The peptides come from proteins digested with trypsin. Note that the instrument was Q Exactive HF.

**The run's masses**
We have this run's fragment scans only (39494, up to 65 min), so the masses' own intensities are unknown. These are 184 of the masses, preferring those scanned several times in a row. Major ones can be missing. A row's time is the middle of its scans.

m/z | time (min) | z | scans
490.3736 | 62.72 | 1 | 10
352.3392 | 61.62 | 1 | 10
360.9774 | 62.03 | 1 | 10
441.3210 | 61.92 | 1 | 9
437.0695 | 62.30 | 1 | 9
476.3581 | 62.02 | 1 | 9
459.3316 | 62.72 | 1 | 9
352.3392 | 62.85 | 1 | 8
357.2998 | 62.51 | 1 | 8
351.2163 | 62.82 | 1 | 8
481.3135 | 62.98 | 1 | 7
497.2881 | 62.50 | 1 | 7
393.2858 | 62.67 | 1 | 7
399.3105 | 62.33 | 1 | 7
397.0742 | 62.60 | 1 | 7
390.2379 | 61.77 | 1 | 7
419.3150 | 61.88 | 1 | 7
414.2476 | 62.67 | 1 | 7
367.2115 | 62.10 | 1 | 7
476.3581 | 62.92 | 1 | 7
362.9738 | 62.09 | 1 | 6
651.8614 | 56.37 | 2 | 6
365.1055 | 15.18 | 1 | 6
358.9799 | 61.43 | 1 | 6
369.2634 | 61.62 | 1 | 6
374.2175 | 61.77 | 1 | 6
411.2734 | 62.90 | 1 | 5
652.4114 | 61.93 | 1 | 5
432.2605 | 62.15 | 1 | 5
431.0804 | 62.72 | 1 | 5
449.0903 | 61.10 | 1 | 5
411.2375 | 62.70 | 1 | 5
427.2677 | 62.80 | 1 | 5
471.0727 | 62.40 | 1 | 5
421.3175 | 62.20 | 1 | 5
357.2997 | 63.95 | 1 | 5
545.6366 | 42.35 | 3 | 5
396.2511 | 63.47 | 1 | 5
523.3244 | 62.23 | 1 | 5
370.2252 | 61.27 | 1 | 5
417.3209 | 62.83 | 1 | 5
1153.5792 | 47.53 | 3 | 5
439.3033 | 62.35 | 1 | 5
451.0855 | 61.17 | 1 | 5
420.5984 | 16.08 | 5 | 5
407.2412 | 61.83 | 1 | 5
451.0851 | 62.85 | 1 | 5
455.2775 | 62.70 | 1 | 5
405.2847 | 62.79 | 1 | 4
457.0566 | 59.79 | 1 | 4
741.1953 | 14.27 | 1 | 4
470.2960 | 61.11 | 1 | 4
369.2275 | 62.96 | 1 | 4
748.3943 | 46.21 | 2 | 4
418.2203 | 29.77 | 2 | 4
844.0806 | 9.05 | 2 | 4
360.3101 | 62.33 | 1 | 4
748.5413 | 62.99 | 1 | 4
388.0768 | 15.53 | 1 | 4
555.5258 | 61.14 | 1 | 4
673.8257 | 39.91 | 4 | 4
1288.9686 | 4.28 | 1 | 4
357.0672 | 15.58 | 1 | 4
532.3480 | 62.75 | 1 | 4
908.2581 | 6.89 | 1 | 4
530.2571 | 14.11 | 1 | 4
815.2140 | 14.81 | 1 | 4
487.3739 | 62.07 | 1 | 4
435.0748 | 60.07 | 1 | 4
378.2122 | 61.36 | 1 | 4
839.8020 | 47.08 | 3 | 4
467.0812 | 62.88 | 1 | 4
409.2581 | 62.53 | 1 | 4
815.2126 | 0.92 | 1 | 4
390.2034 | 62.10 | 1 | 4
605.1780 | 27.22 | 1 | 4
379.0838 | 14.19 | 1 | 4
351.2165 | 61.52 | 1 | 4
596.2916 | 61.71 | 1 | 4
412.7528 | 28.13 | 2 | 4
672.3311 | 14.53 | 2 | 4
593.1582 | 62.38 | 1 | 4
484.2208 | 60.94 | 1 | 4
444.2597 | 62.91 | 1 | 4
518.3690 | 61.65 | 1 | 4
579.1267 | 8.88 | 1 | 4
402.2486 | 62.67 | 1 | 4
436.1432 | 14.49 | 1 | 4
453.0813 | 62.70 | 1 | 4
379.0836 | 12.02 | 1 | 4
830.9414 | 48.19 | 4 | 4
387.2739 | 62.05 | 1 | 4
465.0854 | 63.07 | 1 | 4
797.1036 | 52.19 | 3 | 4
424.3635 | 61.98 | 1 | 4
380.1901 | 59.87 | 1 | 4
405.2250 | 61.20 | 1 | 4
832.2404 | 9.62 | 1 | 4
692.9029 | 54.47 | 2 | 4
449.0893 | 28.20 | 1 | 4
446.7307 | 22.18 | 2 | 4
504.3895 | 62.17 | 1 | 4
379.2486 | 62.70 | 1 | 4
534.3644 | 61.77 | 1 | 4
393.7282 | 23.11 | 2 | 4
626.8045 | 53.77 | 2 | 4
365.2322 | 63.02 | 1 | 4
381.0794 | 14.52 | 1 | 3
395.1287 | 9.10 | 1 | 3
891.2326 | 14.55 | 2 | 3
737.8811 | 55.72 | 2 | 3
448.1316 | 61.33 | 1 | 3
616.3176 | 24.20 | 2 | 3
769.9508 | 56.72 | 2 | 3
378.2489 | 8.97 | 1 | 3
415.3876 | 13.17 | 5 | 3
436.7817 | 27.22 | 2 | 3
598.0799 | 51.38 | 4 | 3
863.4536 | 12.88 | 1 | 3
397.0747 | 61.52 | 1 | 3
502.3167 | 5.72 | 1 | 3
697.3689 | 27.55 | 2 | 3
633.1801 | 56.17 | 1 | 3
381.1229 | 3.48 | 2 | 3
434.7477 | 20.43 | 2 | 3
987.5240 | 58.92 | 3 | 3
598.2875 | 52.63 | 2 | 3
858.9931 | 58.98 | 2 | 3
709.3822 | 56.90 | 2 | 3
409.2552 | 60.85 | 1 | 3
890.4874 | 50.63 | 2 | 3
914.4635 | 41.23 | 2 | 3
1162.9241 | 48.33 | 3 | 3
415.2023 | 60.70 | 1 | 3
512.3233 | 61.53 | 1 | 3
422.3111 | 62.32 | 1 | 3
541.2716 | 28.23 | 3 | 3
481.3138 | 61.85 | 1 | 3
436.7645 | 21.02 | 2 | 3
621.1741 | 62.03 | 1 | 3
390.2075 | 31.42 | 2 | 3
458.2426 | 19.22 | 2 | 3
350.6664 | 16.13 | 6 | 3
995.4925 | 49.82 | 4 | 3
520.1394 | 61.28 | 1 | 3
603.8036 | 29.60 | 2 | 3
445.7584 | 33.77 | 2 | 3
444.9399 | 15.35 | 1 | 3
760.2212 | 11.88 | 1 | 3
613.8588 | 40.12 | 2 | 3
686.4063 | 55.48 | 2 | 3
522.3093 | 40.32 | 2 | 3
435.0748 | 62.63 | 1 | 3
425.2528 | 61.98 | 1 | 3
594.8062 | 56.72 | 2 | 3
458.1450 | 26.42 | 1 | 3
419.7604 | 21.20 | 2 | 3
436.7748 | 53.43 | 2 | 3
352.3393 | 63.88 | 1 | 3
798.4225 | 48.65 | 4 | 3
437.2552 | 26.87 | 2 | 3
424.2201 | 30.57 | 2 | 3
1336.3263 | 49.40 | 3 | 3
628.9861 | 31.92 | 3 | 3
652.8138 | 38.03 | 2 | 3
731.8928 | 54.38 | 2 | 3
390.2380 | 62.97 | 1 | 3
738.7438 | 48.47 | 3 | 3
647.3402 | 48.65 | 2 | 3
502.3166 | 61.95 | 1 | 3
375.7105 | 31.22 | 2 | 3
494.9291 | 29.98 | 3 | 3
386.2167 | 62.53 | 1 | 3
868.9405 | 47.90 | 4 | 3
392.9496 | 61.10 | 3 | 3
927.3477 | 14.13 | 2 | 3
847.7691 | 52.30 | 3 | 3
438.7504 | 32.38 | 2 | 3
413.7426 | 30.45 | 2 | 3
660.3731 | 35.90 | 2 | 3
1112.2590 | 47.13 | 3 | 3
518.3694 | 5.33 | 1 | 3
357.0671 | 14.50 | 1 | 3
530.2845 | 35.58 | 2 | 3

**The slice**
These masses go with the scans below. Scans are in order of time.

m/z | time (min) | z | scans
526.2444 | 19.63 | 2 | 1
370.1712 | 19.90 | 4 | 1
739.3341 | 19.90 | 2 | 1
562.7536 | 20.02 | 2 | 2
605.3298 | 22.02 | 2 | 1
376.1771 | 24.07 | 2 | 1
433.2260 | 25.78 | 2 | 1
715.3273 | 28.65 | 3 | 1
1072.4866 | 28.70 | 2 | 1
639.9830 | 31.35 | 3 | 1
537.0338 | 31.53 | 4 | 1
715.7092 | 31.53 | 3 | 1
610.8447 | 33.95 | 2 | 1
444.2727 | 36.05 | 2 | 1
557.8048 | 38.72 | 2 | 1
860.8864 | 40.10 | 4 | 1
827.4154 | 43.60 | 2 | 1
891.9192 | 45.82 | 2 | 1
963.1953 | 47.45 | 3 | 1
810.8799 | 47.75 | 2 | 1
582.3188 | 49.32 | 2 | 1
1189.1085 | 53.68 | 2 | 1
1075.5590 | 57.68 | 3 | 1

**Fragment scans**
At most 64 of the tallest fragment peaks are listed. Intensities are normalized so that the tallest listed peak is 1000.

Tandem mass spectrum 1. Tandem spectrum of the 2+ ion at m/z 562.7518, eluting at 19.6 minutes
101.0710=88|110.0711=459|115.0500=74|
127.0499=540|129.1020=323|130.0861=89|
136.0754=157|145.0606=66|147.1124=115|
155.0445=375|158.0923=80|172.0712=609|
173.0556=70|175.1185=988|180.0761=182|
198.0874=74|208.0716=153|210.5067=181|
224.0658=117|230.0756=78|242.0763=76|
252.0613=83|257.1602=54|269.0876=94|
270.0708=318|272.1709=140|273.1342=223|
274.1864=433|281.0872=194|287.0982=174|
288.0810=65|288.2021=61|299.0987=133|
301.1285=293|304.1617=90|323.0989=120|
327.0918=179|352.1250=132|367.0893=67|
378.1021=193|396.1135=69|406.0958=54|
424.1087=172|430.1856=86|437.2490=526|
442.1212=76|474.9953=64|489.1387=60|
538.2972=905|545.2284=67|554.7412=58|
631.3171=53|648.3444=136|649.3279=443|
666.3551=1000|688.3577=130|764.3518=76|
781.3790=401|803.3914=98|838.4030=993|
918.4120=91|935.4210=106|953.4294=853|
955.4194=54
Possible sequences:
  GNDGDQTYVR	99%
Fragment ions: 175.1185 y1, 274.1864 y2, 437.2490 y3, 538.2972 y4, 666.3551 y5, 781.3790 y6, 838.4030 y7, 953.4294 y8, 172.0712 b2, 287.0982 b3, 158.0923 y1-NH3, 257.1602 y2-NH3, 648.3444 y5-H2O, 649.3279 y5-NH3, 764.3518 y6-NH3, 935.4210 y8-H2O, 155.0445 b2-NH3, 269.0876 b3-H2O, 270.0708 b3-NH3, 327.0918 b4-NH3, 442.1212 b5-NH3, 145.0606 int. DG-CO, 173.0556 int. DG, 230.0756 int. ND, 288.0810 int. DGD, 101.0710 imm. Q, 136.0754 imm. Y

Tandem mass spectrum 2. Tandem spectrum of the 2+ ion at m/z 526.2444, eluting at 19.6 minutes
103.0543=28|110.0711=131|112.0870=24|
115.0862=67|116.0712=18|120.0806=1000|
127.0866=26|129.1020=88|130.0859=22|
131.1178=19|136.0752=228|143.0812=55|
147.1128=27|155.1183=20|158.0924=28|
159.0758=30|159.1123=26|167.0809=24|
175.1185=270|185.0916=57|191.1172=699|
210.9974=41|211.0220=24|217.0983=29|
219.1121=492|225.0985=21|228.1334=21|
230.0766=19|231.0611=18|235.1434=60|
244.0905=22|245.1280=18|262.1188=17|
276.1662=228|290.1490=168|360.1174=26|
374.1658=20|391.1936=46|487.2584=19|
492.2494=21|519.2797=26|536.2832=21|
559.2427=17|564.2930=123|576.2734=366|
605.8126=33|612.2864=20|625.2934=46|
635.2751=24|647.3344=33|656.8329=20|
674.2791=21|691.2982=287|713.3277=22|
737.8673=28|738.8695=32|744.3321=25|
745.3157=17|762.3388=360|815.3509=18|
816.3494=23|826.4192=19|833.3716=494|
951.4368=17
Possible sequences:
  AFAADGQTDR	99%
Fragment ions: 175.1185 y1, 391.1936 y3, 576.2734 y5, 691.2982 y6, 833.3716 y8, 219.1121 b2, 290.1490 b3, 762.3388 b8, 158.0924 y1-NH3, 374.1658 y3-NH3, 559.2427 y5-NH3, 816.3494 y8-NH3, 744.3321 b8-H2O, 745.3157 b8-NH3, 191.1172 a2, 115.0862 int. AA-CO, 143.0812 int. AA, 244.0905 int. ADG, 112.0870 imm. R-NH3, 120.0806 imm. F

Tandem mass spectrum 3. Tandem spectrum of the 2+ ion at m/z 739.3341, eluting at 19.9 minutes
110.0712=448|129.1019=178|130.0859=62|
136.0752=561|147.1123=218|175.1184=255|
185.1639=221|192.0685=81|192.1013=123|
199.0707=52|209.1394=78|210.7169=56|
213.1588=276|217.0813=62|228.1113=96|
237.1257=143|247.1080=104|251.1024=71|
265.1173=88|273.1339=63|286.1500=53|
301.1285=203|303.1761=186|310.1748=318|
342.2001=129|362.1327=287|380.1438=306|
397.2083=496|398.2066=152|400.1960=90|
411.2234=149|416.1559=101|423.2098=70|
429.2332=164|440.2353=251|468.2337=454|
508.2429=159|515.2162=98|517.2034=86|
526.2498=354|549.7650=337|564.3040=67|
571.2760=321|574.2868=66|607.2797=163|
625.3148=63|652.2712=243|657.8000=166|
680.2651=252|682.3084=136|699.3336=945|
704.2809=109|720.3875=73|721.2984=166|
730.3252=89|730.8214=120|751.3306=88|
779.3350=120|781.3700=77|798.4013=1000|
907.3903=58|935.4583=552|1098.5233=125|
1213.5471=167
Possible sequences:
  YTDYHVQMHQR	99%
Fragment ions: 175.1184 y1, 303.1761 y2, 440.2353 y3, 571.2760 y4, 699.3336 y5, 798.4013 y6, 935.4583 y7, 468.2337 y7^2+, 1098.5233 y8, 549.7650 y8^2+, 1213.5471 y9, 607.2797 y9^2+, 657.8000 y10^2+, 265.1173 b2, 380.1438 b3, 680.2651 b5, 779.3350 b6, 907.3903 b7, 652.2712 b10^2+, 286.1500 y2-NH3, 423.2098 y3-NH3, 682.3084 y5-NH3, 781.3700 y6-NH3, 247.1080 b2-H2O, 362.1327 b3-H2O, 237.1257 a2, 730.3252 precursor-H2O^2+, 730.8214 precursor-NH3^2+, 199.0707 int. TD-H2O, 217.0813 int. TD, 273.1339 int. YH-CO, 301.1285 int. YH, 400.1960 int. YHV, 416.1559 int. DYH, 517.2034 int. TDYH, 110.0712 imm. H, 136.0752 imm. Y

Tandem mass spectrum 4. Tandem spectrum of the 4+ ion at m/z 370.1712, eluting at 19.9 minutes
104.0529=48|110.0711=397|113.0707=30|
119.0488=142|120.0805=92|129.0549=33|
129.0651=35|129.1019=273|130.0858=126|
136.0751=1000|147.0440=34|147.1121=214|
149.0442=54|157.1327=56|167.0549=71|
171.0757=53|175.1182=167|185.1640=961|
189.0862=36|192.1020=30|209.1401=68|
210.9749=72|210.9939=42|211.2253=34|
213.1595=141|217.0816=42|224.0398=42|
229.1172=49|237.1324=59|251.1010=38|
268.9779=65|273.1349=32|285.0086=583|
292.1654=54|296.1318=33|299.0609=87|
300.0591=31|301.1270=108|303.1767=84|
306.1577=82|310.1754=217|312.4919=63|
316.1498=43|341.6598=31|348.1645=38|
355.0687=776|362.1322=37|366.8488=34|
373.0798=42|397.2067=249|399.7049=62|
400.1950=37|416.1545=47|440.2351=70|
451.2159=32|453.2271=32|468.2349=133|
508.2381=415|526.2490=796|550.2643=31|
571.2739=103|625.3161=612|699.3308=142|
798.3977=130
The same neutral mass as scan 3, at another charge and at about the same time. The peaks in common include that scan's y1, y2, y3, y4, y5, y6 and y7^2+.
Possible sequences:
  YTDYHVQMHQR	99%
Fragment ions: 175.1182 y1, 303.1767 y2, 440.2351 y3, 571.2739 y4, 699.3308 y5, 798.3977 y6, 399.7049 y6^2+, 468.2349 y7^2+, 312.4919 y7^3+, 366.8488 y8^3+, 341.6598 y5-NH3^2+, 362.1322 b3-H2O, 400.1950 int. YHV, 416.1545 int. DYH, 104.0529 imm. M, 110.0711 imm. H, 136.0751 imm. Y

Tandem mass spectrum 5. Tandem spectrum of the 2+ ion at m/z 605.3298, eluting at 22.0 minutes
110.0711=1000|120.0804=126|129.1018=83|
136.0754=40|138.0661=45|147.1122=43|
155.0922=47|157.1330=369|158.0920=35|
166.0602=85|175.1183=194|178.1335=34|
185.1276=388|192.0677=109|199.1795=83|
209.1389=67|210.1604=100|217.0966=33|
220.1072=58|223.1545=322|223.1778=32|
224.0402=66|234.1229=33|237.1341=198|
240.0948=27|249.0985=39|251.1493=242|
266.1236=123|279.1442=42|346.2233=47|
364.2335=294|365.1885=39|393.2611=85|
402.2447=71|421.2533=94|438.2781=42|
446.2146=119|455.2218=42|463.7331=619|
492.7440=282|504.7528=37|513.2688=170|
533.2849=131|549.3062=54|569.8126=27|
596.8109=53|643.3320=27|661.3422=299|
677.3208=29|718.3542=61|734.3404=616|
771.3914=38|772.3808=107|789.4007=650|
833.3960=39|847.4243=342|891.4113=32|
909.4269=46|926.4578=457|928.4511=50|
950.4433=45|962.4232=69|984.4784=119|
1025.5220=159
Possible sequences:
  AIVHQQMGGLR	99%
Fragment ions: 175.1183 y1, 402.2447 y4, 533.2849 y5, 661.3422 y6, 789.4007 y7, 926.4578 y8, 463.7331 y8^2+, 1025.5220 y9, 513.2688 y9^2+, 569.8126 y10^2+, 185.1276 b2, 421.2533 b4, 158.0920 y1-NH3, 772.3808 y7-NH3, 909.4269 y8-NH3, 455.2218 y8-NH3^2+, 504.7528 y9-NH3^2+, 847.4243 b8-H2O, 157.1330 a2, 393.2611 a4, 596.8109 precursor-NH3^2+, 209.1389 int. VH-CO, 237.1341 int. VH, 266.1236 int. HQ, 110.0711 imm. H

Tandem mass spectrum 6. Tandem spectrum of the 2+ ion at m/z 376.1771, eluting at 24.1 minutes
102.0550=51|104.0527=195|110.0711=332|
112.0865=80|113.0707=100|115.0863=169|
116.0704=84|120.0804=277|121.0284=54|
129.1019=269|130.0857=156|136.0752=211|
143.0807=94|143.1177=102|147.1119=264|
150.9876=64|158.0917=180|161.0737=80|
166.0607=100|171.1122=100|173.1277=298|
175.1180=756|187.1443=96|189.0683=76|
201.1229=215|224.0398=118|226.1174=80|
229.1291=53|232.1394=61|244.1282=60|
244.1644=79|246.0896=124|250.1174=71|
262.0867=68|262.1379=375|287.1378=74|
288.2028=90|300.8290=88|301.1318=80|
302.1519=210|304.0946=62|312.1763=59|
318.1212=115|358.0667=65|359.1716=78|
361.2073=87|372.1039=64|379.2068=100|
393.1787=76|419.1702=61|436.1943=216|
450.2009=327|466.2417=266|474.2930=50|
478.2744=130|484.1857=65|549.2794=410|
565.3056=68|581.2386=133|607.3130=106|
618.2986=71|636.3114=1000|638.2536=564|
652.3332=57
Possible sequences:
  LGMGMDK	99%
Fragment ions: 147.1119 y1, 262.1379 y2, 393.1787 y3, 450.2009 y4, 581.2386 y5, 638.2536 y6, 171.1122 b2, 302.1519 b3, 359.1716 b4, 129.1019 y1-H2O, 130.0857 y1-NH3, 244.1282 y2-H2O, 143.1177 a2, 246.0896 int. GMG, 304.0946 int. GMD, 104.0527 imm. M

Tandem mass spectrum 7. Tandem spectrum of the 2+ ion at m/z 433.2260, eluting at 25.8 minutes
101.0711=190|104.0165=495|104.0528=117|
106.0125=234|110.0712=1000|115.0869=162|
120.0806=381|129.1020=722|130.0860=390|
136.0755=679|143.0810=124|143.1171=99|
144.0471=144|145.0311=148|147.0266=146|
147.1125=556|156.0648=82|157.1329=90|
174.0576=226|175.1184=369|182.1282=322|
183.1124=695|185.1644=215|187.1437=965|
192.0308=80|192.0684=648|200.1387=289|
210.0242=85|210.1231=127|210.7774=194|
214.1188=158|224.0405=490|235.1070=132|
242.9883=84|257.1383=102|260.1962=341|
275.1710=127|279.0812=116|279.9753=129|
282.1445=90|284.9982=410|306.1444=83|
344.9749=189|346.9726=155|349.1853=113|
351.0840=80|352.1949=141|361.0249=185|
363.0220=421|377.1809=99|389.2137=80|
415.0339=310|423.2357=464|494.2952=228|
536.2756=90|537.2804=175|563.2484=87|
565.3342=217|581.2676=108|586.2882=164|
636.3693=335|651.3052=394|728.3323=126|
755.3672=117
Possible sequences:
  TIDFNGAK	99%
Fragment ions: 147.1125 y1, 275.1710 y3, 389.2137 y4, 651.3052 y6, 129.1020 y1-H2O, 130.0860 y1-NH3, 200.1387 y2-H2O, 187.1437 a2, 120.0806 imm. F

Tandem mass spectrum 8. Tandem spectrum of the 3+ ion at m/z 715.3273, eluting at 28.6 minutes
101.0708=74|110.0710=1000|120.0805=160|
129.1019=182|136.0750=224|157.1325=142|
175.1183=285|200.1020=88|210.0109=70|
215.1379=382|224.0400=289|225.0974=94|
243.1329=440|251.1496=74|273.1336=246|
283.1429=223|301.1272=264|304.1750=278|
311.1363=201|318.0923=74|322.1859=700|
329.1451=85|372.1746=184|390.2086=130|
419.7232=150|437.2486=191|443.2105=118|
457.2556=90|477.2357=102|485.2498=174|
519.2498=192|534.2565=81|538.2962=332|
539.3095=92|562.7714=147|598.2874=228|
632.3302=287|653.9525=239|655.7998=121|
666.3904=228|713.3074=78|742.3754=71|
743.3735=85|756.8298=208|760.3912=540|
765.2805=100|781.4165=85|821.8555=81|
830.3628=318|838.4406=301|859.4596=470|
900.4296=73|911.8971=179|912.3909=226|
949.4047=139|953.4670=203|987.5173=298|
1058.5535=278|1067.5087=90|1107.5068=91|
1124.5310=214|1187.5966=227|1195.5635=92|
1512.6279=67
Possible sequences:
  ALHYFSDDAGNDGDKTYVR	99%
Fragment ions: 175.1183 y1, 437.2486 y3, 538.2962 y4, 666.3904 y5, 781.4165 y6, 838.4406 y7, 419.7232 y7^2+, 953.4670 y8, 477.2357 y8^2+, 1067.5087 y9, 534.2565 y9^2+, 1124.5310 y10, 562.7714 y10^2+, 1195.5635 y11, 598.2874 y11^2+, 655.7998 y12^2+, 713.3074 y13^2+, 756.8298 y14^2+, 830.3628 y15^2+, 911.8971 y16^2+, 653.9525 y17^3+, 322.1859 b3, 485.2498 b4, 949.4047 b8, 1107.5068 y10-NH3, 821.8555 y15-NH3^2+, 304.1750 b3-H2O, 157.1325 a2, 457.2556 a4, 251.1496 int. LH, 273.1336 int. HY-CO, 283.1429 int. YF-CO, 301.1272 int. HY, 311.1363 int. YF, 318.0923 int. SDD, 110.0710 imm. H, 120.0805 imm. F, 136.0750 imm. Y, 912.3909 y16^2+ isotope
Probable second peptide in the scan: LEEAQVQLENTR (2+, m/z 715.37): 243.1329 b2, 372.1746 b3, 390.2086 y3, 443.2105 b4, 519.2498 y4, 632.3302 y5, 760.3912 y6, 859.4596 y7, 987.5173 y8, 1058.5535 y9, 1187.5966 y10

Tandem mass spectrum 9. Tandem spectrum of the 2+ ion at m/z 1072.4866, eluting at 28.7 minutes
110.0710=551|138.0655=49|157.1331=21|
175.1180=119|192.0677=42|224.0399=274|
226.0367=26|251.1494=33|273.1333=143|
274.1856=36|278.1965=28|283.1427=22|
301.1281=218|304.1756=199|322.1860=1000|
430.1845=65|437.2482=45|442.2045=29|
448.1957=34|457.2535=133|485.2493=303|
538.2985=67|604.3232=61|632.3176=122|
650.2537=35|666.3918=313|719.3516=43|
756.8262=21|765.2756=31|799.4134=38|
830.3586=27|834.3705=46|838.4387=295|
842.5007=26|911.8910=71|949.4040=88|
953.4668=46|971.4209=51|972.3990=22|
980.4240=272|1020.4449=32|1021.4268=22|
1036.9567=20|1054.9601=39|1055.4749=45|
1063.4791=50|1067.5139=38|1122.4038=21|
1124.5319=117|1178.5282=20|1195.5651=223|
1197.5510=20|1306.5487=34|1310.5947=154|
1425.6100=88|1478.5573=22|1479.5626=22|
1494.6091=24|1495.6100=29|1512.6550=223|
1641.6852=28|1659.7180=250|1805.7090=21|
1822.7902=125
The same neutral mass as scan 8, in a different charge state and at about the same time. Shared peaks include that scan's y7, y8, y9, y10, y11, y14^2+, y15^2+ and y16^2+.
Possible sequences:
  ALHYFSDDAGNDGDKTYVR	99%
Fragment ions: 175.1180 y1, 274.1856 y2, 437.2482 y3, 538.2985 y4, 666.3918 y5, 838.4387 y7, 953.4668 y8, 1067.5139 y9, 1124.5319 y10, 1195.5651 y11, 1310.5947 y12, 1425.6100 y13, 1512.6550 y14, 756.8262 y14^2+, 1659.7180 y15, 830.3586 y15^2+, 1822.7902 y16, 911.8910 y16^2+, 980.4240 y17^2+, 1036.9567 y18^2+, 322.1860 b3, 485.2493 b4, 632.3176 b5, 719.3516 b6, 834.3705 b7, 949.4040 b8, 1020.4449 b9, 1306.5487 b12, 1478.5573 b14, 1178.5282 y11-NH3, 1495.6100 y14-NH3, 1641.6852 y15-H2O, 971.4209 y17-H2O^2+, 304.1756 b3-H2O, 157.1331 a2, 457.2535 a4, 604.3232 a5, 1063.4791 precursor-H2O^2+, 251.1494 int. LH, 273.1333 int. HY-CO, 301.1281 int. HY, 448.1957 int. HYF, 110.0710 imm. H, 1479.5626 b14 isotope

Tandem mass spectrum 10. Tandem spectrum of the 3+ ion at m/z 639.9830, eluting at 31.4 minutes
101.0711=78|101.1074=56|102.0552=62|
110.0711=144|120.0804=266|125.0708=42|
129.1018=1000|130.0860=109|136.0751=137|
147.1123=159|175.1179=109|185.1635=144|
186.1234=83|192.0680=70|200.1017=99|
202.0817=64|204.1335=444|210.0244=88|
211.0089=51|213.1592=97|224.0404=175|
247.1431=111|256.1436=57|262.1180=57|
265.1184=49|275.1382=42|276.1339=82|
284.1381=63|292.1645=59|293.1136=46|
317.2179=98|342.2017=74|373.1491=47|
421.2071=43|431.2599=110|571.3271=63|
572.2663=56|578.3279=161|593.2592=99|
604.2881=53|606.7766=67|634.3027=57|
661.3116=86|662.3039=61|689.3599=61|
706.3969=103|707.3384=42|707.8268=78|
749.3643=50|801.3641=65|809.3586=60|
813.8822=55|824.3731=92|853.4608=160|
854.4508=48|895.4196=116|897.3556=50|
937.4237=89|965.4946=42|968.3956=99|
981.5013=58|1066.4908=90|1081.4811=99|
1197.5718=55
Possible sequences:
  KYEGDKSEQFQFNIGK	99%
Fragment ions: 147.1123 y1, 204.1335 y2, 317.2179 y3, 431.2599 y4, 578.3279 y5, 853.4608 y7, 981.5013 y8, 1197.5718 y10, 749.3643 y13^2+, 813.8822 y14^2+, 895.4196 y15^2+, 292.1645 b2, 421.2071 b3, 593.2592 b5, 937.4237 b8, 606.7766 b10^2+, 801.3641 b13^2+, 129.1018 y1-H2O, 130.0860 y1-NH3, 186.1234 y2-H2O, 689.3599 y6-NH3, 275.1382 b2-NH3, 101.1074 a1, 634.3027 precursor-NH3^3+, 262.1180 int. FN, 265.1184 int. YE-CO, 276.1339 int. QF, 293.1136 int. YE, 101.0711 imm. Q, 102.0552 imm. E, 120.0804 imm. F, 136.0751 imm. Y
Probable second peptide in the scan: IVEIYGPESSGK (2+, m/z 639.83): 213.1592 b2, 342.2017 b3, 604.2881 y6, 661.3116 y7, 824.3731 y8

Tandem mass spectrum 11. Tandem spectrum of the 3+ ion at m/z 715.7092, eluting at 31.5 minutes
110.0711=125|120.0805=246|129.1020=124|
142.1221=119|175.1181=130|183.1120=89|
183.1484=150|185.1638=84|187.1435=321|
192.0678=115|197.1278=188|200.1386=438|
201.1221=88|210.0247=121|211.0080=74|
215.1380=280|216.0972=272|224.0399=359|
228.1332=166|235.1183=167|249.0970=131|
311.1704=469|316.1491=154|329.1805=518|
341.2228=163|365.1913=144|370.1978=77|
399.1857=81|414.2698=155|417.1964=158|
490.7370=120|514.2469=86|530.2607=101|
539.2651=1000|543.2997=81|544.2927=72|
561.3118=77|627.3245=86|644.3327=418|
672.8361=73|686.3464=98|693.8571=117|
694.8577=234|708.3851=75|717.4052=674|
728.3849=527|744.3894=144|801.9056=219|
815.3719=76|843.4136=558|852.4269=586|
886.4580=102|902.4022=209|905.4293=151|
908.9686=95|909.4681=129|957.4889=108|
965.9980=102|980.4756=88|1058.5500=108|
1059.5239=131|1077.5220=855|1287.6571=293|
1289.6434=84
Possible sequences:
  ITNITDVTPIPHN[+0.9840]GC[+71.0371]RPPK	90%
Fragment ions: 728.3849 y6, 843.4136 y7, 980.4756 y8, 490.7370 y8^2+, 1077.5220 y9, 539.2651 y9^2+, 1287.6571 y11, 644.3327 y11^2+, 694.8577 y12^2+, 744.3894 y13^2+, 801.9056 y14^2+, 852.4269 y15^2+, 908.9686 y16^2+, 965.9980 y17^2+, 215.1380 b2, 329.1805 b3, 129.1020 y1-H2O, 686.3464 y12-NH3^2+, 197.1278 b2-H2O, 311.1704 b3-H2O, 187.1435 a2, 183.1120 int. VT-H2O, 200.1386 int. NI-CO, 201.1221 int. VT, 216.0972 int. TN, 228.1332 int. NI, 235.1183 int. PH, 316.1491 int. TDV, 417.1964 int. TDVT, 110.0711 imm. H, 909.4681 y16^2+ isotope

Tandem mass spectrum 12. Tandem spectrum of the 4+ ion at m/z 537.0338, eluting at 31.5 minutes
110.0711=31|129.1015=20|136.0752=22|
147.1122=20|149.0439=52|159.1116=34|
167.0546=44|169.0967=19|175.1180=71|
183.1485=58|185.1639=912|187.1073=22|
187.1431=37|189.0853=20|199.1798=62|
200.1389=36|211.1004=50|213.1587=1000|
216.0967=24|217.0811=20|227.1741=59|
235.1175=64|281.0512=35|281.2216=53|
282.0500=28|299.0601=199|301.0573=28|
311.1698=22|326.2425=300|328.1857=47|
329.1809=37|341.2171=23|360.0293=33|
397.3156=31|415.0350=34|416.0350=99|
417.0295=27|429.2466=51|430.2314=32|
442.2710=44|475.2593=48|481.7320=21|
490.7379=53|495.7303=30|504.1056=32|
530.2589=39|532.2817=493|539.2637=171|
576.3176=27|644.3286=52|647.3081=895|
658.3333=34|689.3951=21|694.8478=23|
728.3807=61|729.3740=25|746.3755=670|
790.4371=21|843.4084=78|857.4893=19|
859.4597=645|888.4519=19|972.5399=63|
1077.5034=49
Same neutral mass as scan 11, in a different charge state and at about the same time. The peaks in common include that scan's b3, y6, y7, y8^2+, y9^2+, y11^2+ and y12^2+.
Possible sequences:
  ITNITDVTPIPHN[+0.9840]GC[+71.0371]RPPK	90%
Fragment ions: 147.1122 y1, 341.2171 y3, 728.3807 y6, 843.4084 y7, 490.7379 y8^2+, 539.2637 y9^2+, 644.3286 y11^2+, 694.8478 y12^2+, 329.1809 b3, 658.3333 b6, 129.1015 y1-H2O, 311.1698 b3-H2O, 729.3740 b14-NH3^2+, 187.1431 a2, 110.0711 imm. H

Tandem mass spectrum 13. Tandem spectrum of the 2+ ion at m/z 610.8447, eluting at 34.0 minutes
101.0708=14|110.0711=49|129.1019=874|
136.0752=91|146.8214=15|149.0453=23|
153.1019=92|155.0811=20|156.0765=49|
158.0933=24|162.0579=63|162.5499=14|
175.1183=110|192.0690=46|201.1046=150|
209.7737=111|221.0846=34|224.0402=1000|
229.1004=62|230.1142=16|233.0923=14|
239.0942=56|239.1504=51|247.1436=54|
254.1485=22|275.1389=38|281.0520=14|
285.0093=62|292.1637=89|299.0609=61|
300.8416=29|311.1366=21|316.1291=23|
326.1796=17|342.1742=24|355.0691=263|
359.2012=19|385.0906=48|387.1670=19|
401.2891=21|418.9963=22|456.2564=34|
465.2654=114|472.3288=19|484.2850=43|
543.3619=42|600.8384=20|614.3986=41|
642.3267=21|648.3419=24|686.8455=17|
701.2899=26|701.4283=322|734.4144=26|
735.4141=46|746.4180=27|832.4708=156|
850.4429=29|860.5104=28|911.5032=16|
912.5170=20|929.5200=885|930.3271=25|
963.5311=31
Possible sequences:
  YKPMSAAALLR	99%
Fragment ions: 175.1183 y1, 401.2891 y3, 472.3288 y4, 543.3619 y5, 614.3986 y6, 701.4283 y7, 832.4708 y8, 929.5200 y9, 465.2654 y9^2+, 292.1637 b2, 158.0933 y1-NH3, 911.5032 y9-H2O, 456.2564 y9-H2O^2+, 275.1389 b2-NH3, 230.1142 int. SAA, 387.1670 int. PMSA, 136.0752 imm. Y

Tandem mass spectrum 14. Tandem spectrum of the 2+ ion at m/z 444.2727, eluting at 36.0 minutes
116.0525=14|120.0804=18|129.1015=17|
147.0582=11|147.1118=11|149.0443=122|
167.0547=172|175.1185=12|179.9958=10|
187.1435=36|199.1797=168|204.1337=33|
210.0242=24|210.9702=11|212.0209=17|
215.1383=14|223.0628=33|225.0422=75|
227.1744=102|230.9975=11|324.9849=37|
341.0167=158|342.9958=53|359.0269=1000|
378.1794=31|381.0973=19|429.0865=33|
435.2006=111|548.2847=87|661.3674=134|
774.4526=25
Possible sequences:
  ILLIGC[+71.0371]GK	90%
Fragment ions: 147.1118 y1, 204.1337 y2, 378.1794 y3, 435.2006 y4, 548.2847 y5, 661.3674 y6, 774.4526 y7, 227.1744 b2, 129.1015 y1-H2O, 199.1797 a2

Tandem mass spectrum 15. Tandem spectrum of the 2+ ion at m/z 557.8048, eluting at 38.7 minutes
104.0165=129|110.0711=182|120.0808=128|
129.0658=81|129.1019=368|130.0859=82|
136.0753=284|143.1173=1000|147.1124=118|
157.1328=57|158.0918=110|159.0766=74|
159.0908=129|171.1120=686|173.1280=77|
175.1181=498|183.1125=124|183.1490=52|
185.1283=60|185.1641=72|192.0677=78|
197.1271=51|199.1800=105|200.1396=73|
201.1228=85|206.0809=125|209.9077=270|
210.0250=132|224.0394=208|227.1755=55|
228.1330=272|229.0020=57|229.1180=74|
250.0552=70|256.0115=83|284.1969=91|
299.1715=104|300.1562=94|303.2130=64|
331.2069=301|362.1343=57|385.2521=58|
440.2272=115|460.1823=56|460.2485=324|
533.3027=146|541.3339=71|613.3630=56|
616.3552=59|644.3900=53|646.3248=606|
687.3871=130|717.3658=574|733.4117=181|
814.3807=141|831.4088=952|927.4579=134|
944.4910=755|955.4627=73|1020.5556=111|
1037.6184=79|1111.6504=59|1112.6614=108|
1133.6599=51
Possible sequences:
  AVLNAWEGVR	99%
Fragment ions: 175.1181 y1, 331.2069 y3, 460.2485 y4, 646.3248 y5, 717.3658 y6, 831.4088 y7, 944.4910 y8, 171.1120 b2, 284.1969 b3, 158.0918 y1-NH3, 814.3807 y7-NH3, 927.4579 y8-NH3, 143.1173 a2, 200.1396 int. LN-CO, 228.1330 int. LN, 299.1715 int. LNA, 159.0908 imm. W

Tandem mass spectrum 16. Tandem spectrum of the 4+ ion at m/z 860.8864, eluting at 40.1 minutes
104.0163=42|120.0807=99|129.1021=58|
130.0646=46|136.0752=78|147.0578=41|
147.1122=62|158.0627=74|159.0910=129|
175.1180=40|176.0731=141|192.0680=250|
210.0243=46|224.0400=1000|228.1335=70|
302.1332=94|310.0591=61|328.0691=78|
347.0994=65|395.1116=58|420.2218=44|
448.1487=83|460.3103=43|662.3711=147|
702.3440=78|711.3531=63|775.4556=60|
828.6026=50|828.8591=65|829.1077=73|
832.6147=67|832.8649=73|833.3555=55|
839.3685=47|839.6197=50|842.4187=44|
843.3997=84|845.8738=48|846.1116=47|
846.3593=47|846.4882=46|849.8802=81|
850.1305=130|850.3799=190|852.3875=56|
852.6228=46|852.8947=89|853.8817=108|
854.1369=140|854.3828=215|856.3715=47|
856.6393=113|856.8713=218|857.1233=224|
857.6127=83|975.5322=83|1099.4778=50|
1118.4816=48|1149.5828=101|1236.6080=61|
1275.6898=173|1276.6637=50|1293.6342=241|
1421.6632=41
Possible sequences: unassigned

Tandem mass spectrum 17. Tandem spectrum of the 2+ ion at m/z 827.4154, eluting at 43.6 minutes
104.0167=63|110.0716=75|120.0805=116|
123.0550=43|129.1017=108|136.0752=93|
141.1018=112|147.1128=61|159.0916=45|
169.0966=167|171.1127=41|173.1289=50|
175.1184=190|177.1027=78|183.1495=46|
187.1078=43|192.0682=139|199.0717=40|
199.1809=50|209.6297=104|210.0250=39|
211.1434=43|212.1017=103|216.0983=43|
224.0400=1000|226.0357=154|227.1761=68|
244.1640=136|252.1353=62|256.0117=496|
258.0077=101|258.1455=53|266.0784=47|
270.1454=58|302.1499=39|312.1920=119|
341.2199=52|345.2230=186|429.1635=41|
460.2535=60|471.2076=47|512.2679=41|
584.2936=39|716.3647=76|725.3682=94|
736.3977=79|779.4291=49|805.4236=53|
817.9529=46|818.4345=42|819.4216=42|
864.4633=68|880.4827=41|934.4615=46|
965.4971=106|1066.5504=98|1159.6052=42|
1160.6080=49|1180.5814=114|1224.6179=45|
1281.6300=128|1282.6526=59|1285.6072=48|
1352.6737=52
Possible sequences:
  GFPATNTTQYLDGLR	99%
Fragment ions: 175.1184 y1, 345.2230 y3, 460.2535 y4, 736.3977 y6, 864.4633 y7, 965.4971 y8, 1066.5504 y9, 1180.5814 y10, 1281.6300 y11, 1352.6737 y12, 725.3682 y13^2+, 302.1499 b3, 716.3647 y13-H2O^2+, 177.1027 a2, 252.1353 int. PAT-H2O, 270.1454 int. PAT, 120.0805 imm. F, 136.0752 imm. Y

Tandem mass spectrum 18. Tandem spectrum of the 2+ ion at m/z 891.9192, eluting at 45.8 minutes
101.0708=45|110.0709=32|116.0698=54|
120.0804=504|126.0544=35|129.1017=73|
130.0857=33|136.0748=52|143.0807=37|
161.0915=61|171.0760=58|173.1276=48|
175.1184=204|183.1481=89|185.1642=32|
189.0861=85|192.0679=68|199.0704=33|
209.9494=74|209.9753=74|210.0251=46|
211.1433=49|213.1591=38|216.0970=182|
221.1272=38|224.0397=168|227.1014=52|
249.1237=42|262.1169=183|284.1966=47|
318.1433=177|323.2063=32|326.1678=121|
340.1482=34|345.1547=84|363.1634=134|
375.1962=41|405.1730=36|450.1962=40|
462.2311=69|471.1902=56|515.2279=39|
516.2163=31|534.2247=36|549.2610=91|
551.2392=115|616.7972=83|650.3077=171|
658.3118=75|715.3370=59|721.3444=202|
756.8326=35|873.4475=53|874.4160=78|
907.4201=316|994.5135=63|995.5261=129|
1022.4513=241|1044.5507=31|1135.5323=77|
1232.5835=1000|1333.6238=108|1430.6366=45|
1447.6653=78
Possible sequences:
  STFNTPIDWATSSAER	99%
Fragment ions: 175.1184 y1, 375.1962 y3, 462.2311 y4, 549.2610 y5, 650.3077 y6, 721.3444 y7, 907.4201 y8, 1022.4513 y9, 1135.5323 y10, 1232.5835 y11, 616.7972 y11^2+, 1333.6238 y12, 1447.6653 y13, 189.0861 b2, 450.1962 b4, 551.2392 b5, 658.3118 y12-H2O^2+, 1430.6366 y13-NH3, 715.3370 y13-H2O^2+, 171.0760 b2-H2O, 318.1433 b3-H2O, 161.0915 a2, 183.1481 int. PI-CO, 211.1433 int. PI, 216.0970 int. NT, 221.1272 int. TF-CO, 249.1237 int. TF, 262.1169 int. FN, 326.1678 int. PID, 345.1547 int. TFN-H2O, 363.1634 int. TFN, 120.0804 imm. F

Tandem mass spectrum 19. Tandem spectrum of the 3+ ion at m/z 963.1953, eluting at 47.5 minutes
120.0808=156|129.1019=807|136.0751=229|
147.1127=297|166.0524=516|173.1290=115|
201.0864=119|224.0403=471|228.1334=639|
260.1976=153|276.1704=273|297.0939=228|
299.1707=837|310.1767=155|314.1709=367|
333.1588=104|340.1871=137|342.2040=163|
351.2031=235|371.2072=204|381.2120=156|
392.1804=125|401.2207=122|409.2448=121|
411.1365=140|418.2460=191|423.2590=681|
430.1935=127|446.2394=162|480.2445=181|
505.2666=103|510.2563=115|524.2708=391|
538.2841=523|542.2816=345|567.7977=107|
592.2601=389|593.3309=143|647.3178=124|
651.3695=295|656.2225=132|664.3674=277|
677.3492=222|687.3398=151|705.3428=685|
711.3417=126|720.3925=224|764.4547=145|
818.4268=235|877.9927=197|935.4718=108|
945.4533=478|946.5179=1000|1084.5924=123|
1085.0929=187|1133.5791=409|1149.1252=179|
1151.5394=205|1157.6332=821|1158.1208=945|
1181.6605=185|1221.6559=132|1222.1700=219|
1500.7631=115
Possible sequences:
  INAFKPTAERPFVLGLPTGGTPLEAYK	90%
Fragment ions: 147.1127 y1, 310.1767 y2, 381.2120 y3, 510.2563 y4, 720.3925 y6, 935.4718 y9, 1133.5791 y11, 1157.6332 y22^2+, 1221.6559 y23^2+, 228.1334 b2, 299.1707 b3, 446.2394 b4, 877.9927 b16^2+, 1084.5924 b21^2+, 129.1019 y1-H2O, 1149.1252 y22-NH3^2+, 418.2460 a4, 314.1709 int. LEA, 340.1871 int. PLE, 120.0808 imm. F, 136.0751 imm. Y, 1085.0929 b21^2+ isotope

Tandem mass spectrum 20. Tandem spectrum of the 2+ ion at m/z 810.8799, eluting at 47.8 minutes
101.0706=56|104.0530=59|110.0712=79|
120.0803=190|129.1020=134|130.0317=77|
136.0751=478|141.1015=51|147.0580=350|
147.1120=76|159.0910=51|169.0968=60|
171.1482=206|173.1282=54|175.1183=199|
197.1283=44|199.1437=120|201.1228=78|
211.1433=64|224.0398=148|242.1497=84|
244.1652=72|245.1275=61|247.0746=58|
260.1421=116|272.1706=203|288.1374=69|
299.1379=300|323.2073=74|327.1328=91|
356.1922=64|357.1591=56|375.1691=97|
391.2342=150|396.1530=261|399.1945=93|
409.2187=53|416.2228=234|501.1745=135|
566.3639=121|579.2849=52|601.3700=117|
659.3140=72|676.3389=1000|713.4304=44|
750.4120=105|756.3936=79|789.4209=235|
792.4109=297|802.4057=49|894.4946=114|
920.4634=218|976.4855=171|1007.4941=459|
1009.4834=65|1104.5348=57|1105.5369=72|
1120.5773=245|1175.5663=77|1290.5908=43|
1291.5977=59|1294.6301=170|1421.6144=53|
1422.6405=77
Possible sequences:
  YYC[+71.0371]LSMLPYPSGR	90%
Fragment ions: 175.1183 y1, 416.2228 y4, 579.2849 y5, 676.3389 y6, 789.4209 y7, 920.4634 y8, 1007.4941 y9, 1120.5773 y10, 1294.6301 y11, 327.1328 b2, 501.1745 b3, 399.1945 y4-NH3, 659.3140 y6-NH3, 299.1379 a2, 173.1282 int. LS-CO, 201.1228 int. LS, 211.1433 int. LP, 260.1421 int. C[+71.0371]L-CO, 288.1374 int. C[+71.0371]L, 357.1591 int. C[+71.0371]LS-H2O, 375.1691 int. C[+71.0371]LS, 104.0530 imm. M, 136.0751 imm. Y

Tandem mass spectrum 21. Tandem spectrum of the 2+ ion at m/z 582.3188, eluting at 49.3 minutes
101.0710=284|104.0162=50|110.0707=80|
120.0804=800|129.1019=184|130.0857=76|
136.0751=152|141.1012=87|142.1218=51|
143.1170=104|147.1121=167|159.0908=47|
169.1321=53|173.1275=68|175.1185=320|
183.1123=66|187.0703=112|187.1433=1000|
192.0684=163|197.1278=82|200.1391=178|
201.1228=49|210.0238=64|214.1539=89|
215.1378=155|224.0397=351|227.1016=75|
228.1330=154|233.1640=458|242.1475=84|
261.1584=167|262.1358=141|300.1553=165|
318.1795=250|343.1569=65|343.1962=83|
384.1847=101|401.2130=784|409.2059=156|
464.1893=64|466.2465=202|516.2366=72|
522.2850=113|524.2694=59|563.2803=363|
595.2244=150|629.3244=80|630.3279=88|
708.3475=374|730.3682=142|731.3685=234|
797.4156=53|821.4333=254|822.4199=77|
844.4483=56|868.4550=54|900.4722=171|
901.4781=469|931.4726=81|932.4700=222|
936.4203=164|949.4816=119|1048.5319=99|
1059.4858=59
Possible sequences:
  TLQLGELFDK	99%
Fragment ions: 147.1121 y1, 262.1358 y2, 409.2059 y3, 522.2850 y4, 708.3475 y6, 821.4333 y7, 949.4816 y8, 215.1378 b2, 343.1962 b3, 129.1019 y1-H2O, 130.0857 y1-NH3, 931.4726 y8-H2O, 932.4700 y8-NH3, 466.2465 y8-H2O^2+, 197.1278 b2-H2O, 187.1433 a2, 300.1553 int. LGE, 101.0710 imm. Q, 120.0804 imm. F
Probable second peptide in the scan: LFGLTIDPER (2+, m/z 580.82): 175.1185 y1, 261.1584 b2, 318.1795 b3, 401.2130 y3, 516.2366 y4, 629.3244 y5, 730.3682 y6, 900.4722 y8

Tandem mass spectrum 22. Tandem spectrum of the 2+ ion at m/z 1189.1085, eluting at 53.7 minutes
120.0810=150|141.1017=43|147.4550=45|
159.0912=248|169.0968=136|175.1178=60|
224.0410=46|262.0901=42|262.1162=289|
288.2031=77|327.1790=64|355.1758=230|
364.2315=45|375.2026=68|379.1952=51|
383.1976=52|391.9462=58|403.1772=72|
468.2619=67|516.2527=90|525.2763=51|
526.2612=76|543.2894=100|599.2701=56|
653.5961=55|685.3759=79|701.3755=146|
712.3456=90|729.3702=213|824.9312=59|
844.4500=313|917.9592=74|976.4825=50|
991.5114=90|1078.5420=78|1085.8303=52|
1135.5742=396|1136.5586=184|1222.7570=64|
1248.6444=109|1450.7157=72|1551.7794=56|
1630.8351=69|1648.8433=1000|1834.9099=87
Possible sequences:
  FNLPAWPTTTIGSFPQTTEIR	99%
Fragment ions: 175.1178 y1, 288.2031 y2, 844.4500 y7, 991.5114 y8, 1078.5420 y9, 1135.5742 y10, 1248.6444 y11, 1450.7157 y13, 1551.7794 y14, 1648.8433 y15, 824.9312 y15^2+, 1834.9099 y16, 917.9592 y16^2+, 262.1162 b2, 375.2026 b3, 543.2894 b5, 729.3702 b6, 1630.8351 b15, 525.2763 b5-H2O, 526.2612 b5-NH3, 712.3456 b6-NH3, 701.3755 a6, 141.1017 int. PA-CO, 169.0968 int. PA, 355.1758 int. PAW, 120.0810 imm. F, 159.0912 imm. W

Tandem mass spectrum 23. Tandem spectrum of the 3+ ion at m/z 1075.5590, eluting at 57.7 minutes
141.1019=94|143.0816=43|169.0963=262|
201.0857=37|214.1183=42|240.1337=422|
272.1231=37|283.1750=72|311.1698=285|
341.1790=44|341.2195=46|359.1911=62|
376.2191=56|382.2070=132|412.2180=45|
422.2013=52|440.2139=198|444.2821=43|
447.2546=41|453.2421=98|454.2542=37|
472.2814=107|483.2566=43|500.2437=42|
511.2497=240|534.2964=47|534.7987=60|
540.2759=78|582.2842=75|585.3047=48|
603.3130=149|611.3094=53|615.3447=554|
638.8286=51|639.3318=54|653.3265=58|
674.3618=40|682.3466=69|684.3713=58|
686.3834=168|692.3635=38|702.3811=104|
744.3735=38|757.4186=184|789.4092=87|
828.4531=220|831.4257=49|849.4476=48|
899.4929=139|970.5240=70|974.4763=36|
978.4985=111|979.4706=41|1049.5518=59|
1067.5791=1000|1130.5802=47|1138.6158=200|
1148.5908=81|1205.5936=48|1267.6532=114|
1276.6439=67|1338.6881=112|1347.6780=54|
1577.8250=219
Possible sequences:
  TGSLIMVFEVAGAASAAAPAAAEAPAAAAAPAASAAK	99%
Fragment ions: 376.2191 y4, 447.2546 y5, 615.3447 y7, 686.3834 y8, 757.4186 y9, 828.4531 y10, 899.4929 y11, 970.5240 y12, 1067.5791 y13, 534.2964 y13^2+, 1138.6158 y14, 1267.6532 y15, 1338.6881 y16, 1577.8250 y19, 789.4092 y19^2+, 359.1911 b4, 472.2814 b5, 603.3130 b6, 702.3811 b7, 849.4476 b8, 978.4985 b9, 1148.5908 b11, 1276.6439 b13, 1347.6780 b14, 341.1790 b4-H2O, 585.3047 b6-H2O, 684.3713 b7-H2O, 1130.5802 b11-H2O, 444.2821 a5, 141.1019 int. AP-CO, 143.0816 int. AA, 169.0963 int. AP, 201.0857 int. AE, 214.1183 int. AAA, 240.1337 int. AAP, 272.1231 int. AAE, 311.1698 int. AAAP, 382.2070 int. PAAAA, 440.2139 int. PAAAE, 453.2421 int. PAAAAA, 511.2497 int. PAAAEA, 534.7987 y13^2+ isotope

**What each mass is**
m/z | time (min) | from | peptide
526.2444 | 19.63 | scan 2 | AFAADGQTDR
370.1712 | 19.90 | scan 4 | YTDYHVQMHQR
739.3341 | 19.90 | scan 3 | YTDYHVQMHQR
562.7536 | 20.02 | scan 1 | GNDGDQTYVR
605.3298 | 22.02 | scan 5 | AIVHQQMGGLR
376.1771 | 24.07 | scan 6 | LGMGMDK
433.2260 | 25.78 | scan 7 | TIDFNGAK
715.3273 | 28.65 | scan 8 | ALHYFSDDAGNDGDKTYVR
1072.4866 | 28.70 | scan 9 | ALHYFSDDAGNDGDKTYVR
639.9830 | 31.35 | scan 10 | KYEGDKSEQFQFNIGK
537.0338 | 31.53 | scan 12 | ITNITDVTPIPHN[+0.9840]GC[+71.0371]RPPK
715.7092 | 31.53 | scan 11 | ITNITDVTPIPHN[+0.9840]GC[+71.0371]RPPK
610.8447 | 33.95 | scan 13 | YKPMSAAALLR
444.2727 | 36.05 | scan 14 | ILLIGC[+71.0371]GK
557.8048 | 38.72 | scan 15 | AVLNAWEGVR
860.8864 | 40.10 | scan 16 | unknown
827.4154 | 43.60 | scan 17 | GFPATNTTQYLDGLR
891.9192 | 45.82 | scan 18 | STFNTPIDWATSSAER
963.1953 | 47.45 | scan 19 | INAFKPTAERPFVLGLPTGGTPLEAYK
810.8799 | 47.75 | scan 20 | YYC[+71.0371]LSMLPYPSGR
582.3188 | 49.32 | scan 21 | TLQLGELFDK
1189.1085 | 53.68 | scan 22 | FNLPAWPTTTIGSFPQTTEIR
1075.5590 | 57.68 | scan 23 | TGSLIMVFEVAGAASAAAPAAAEAPAAAAAPAASAAK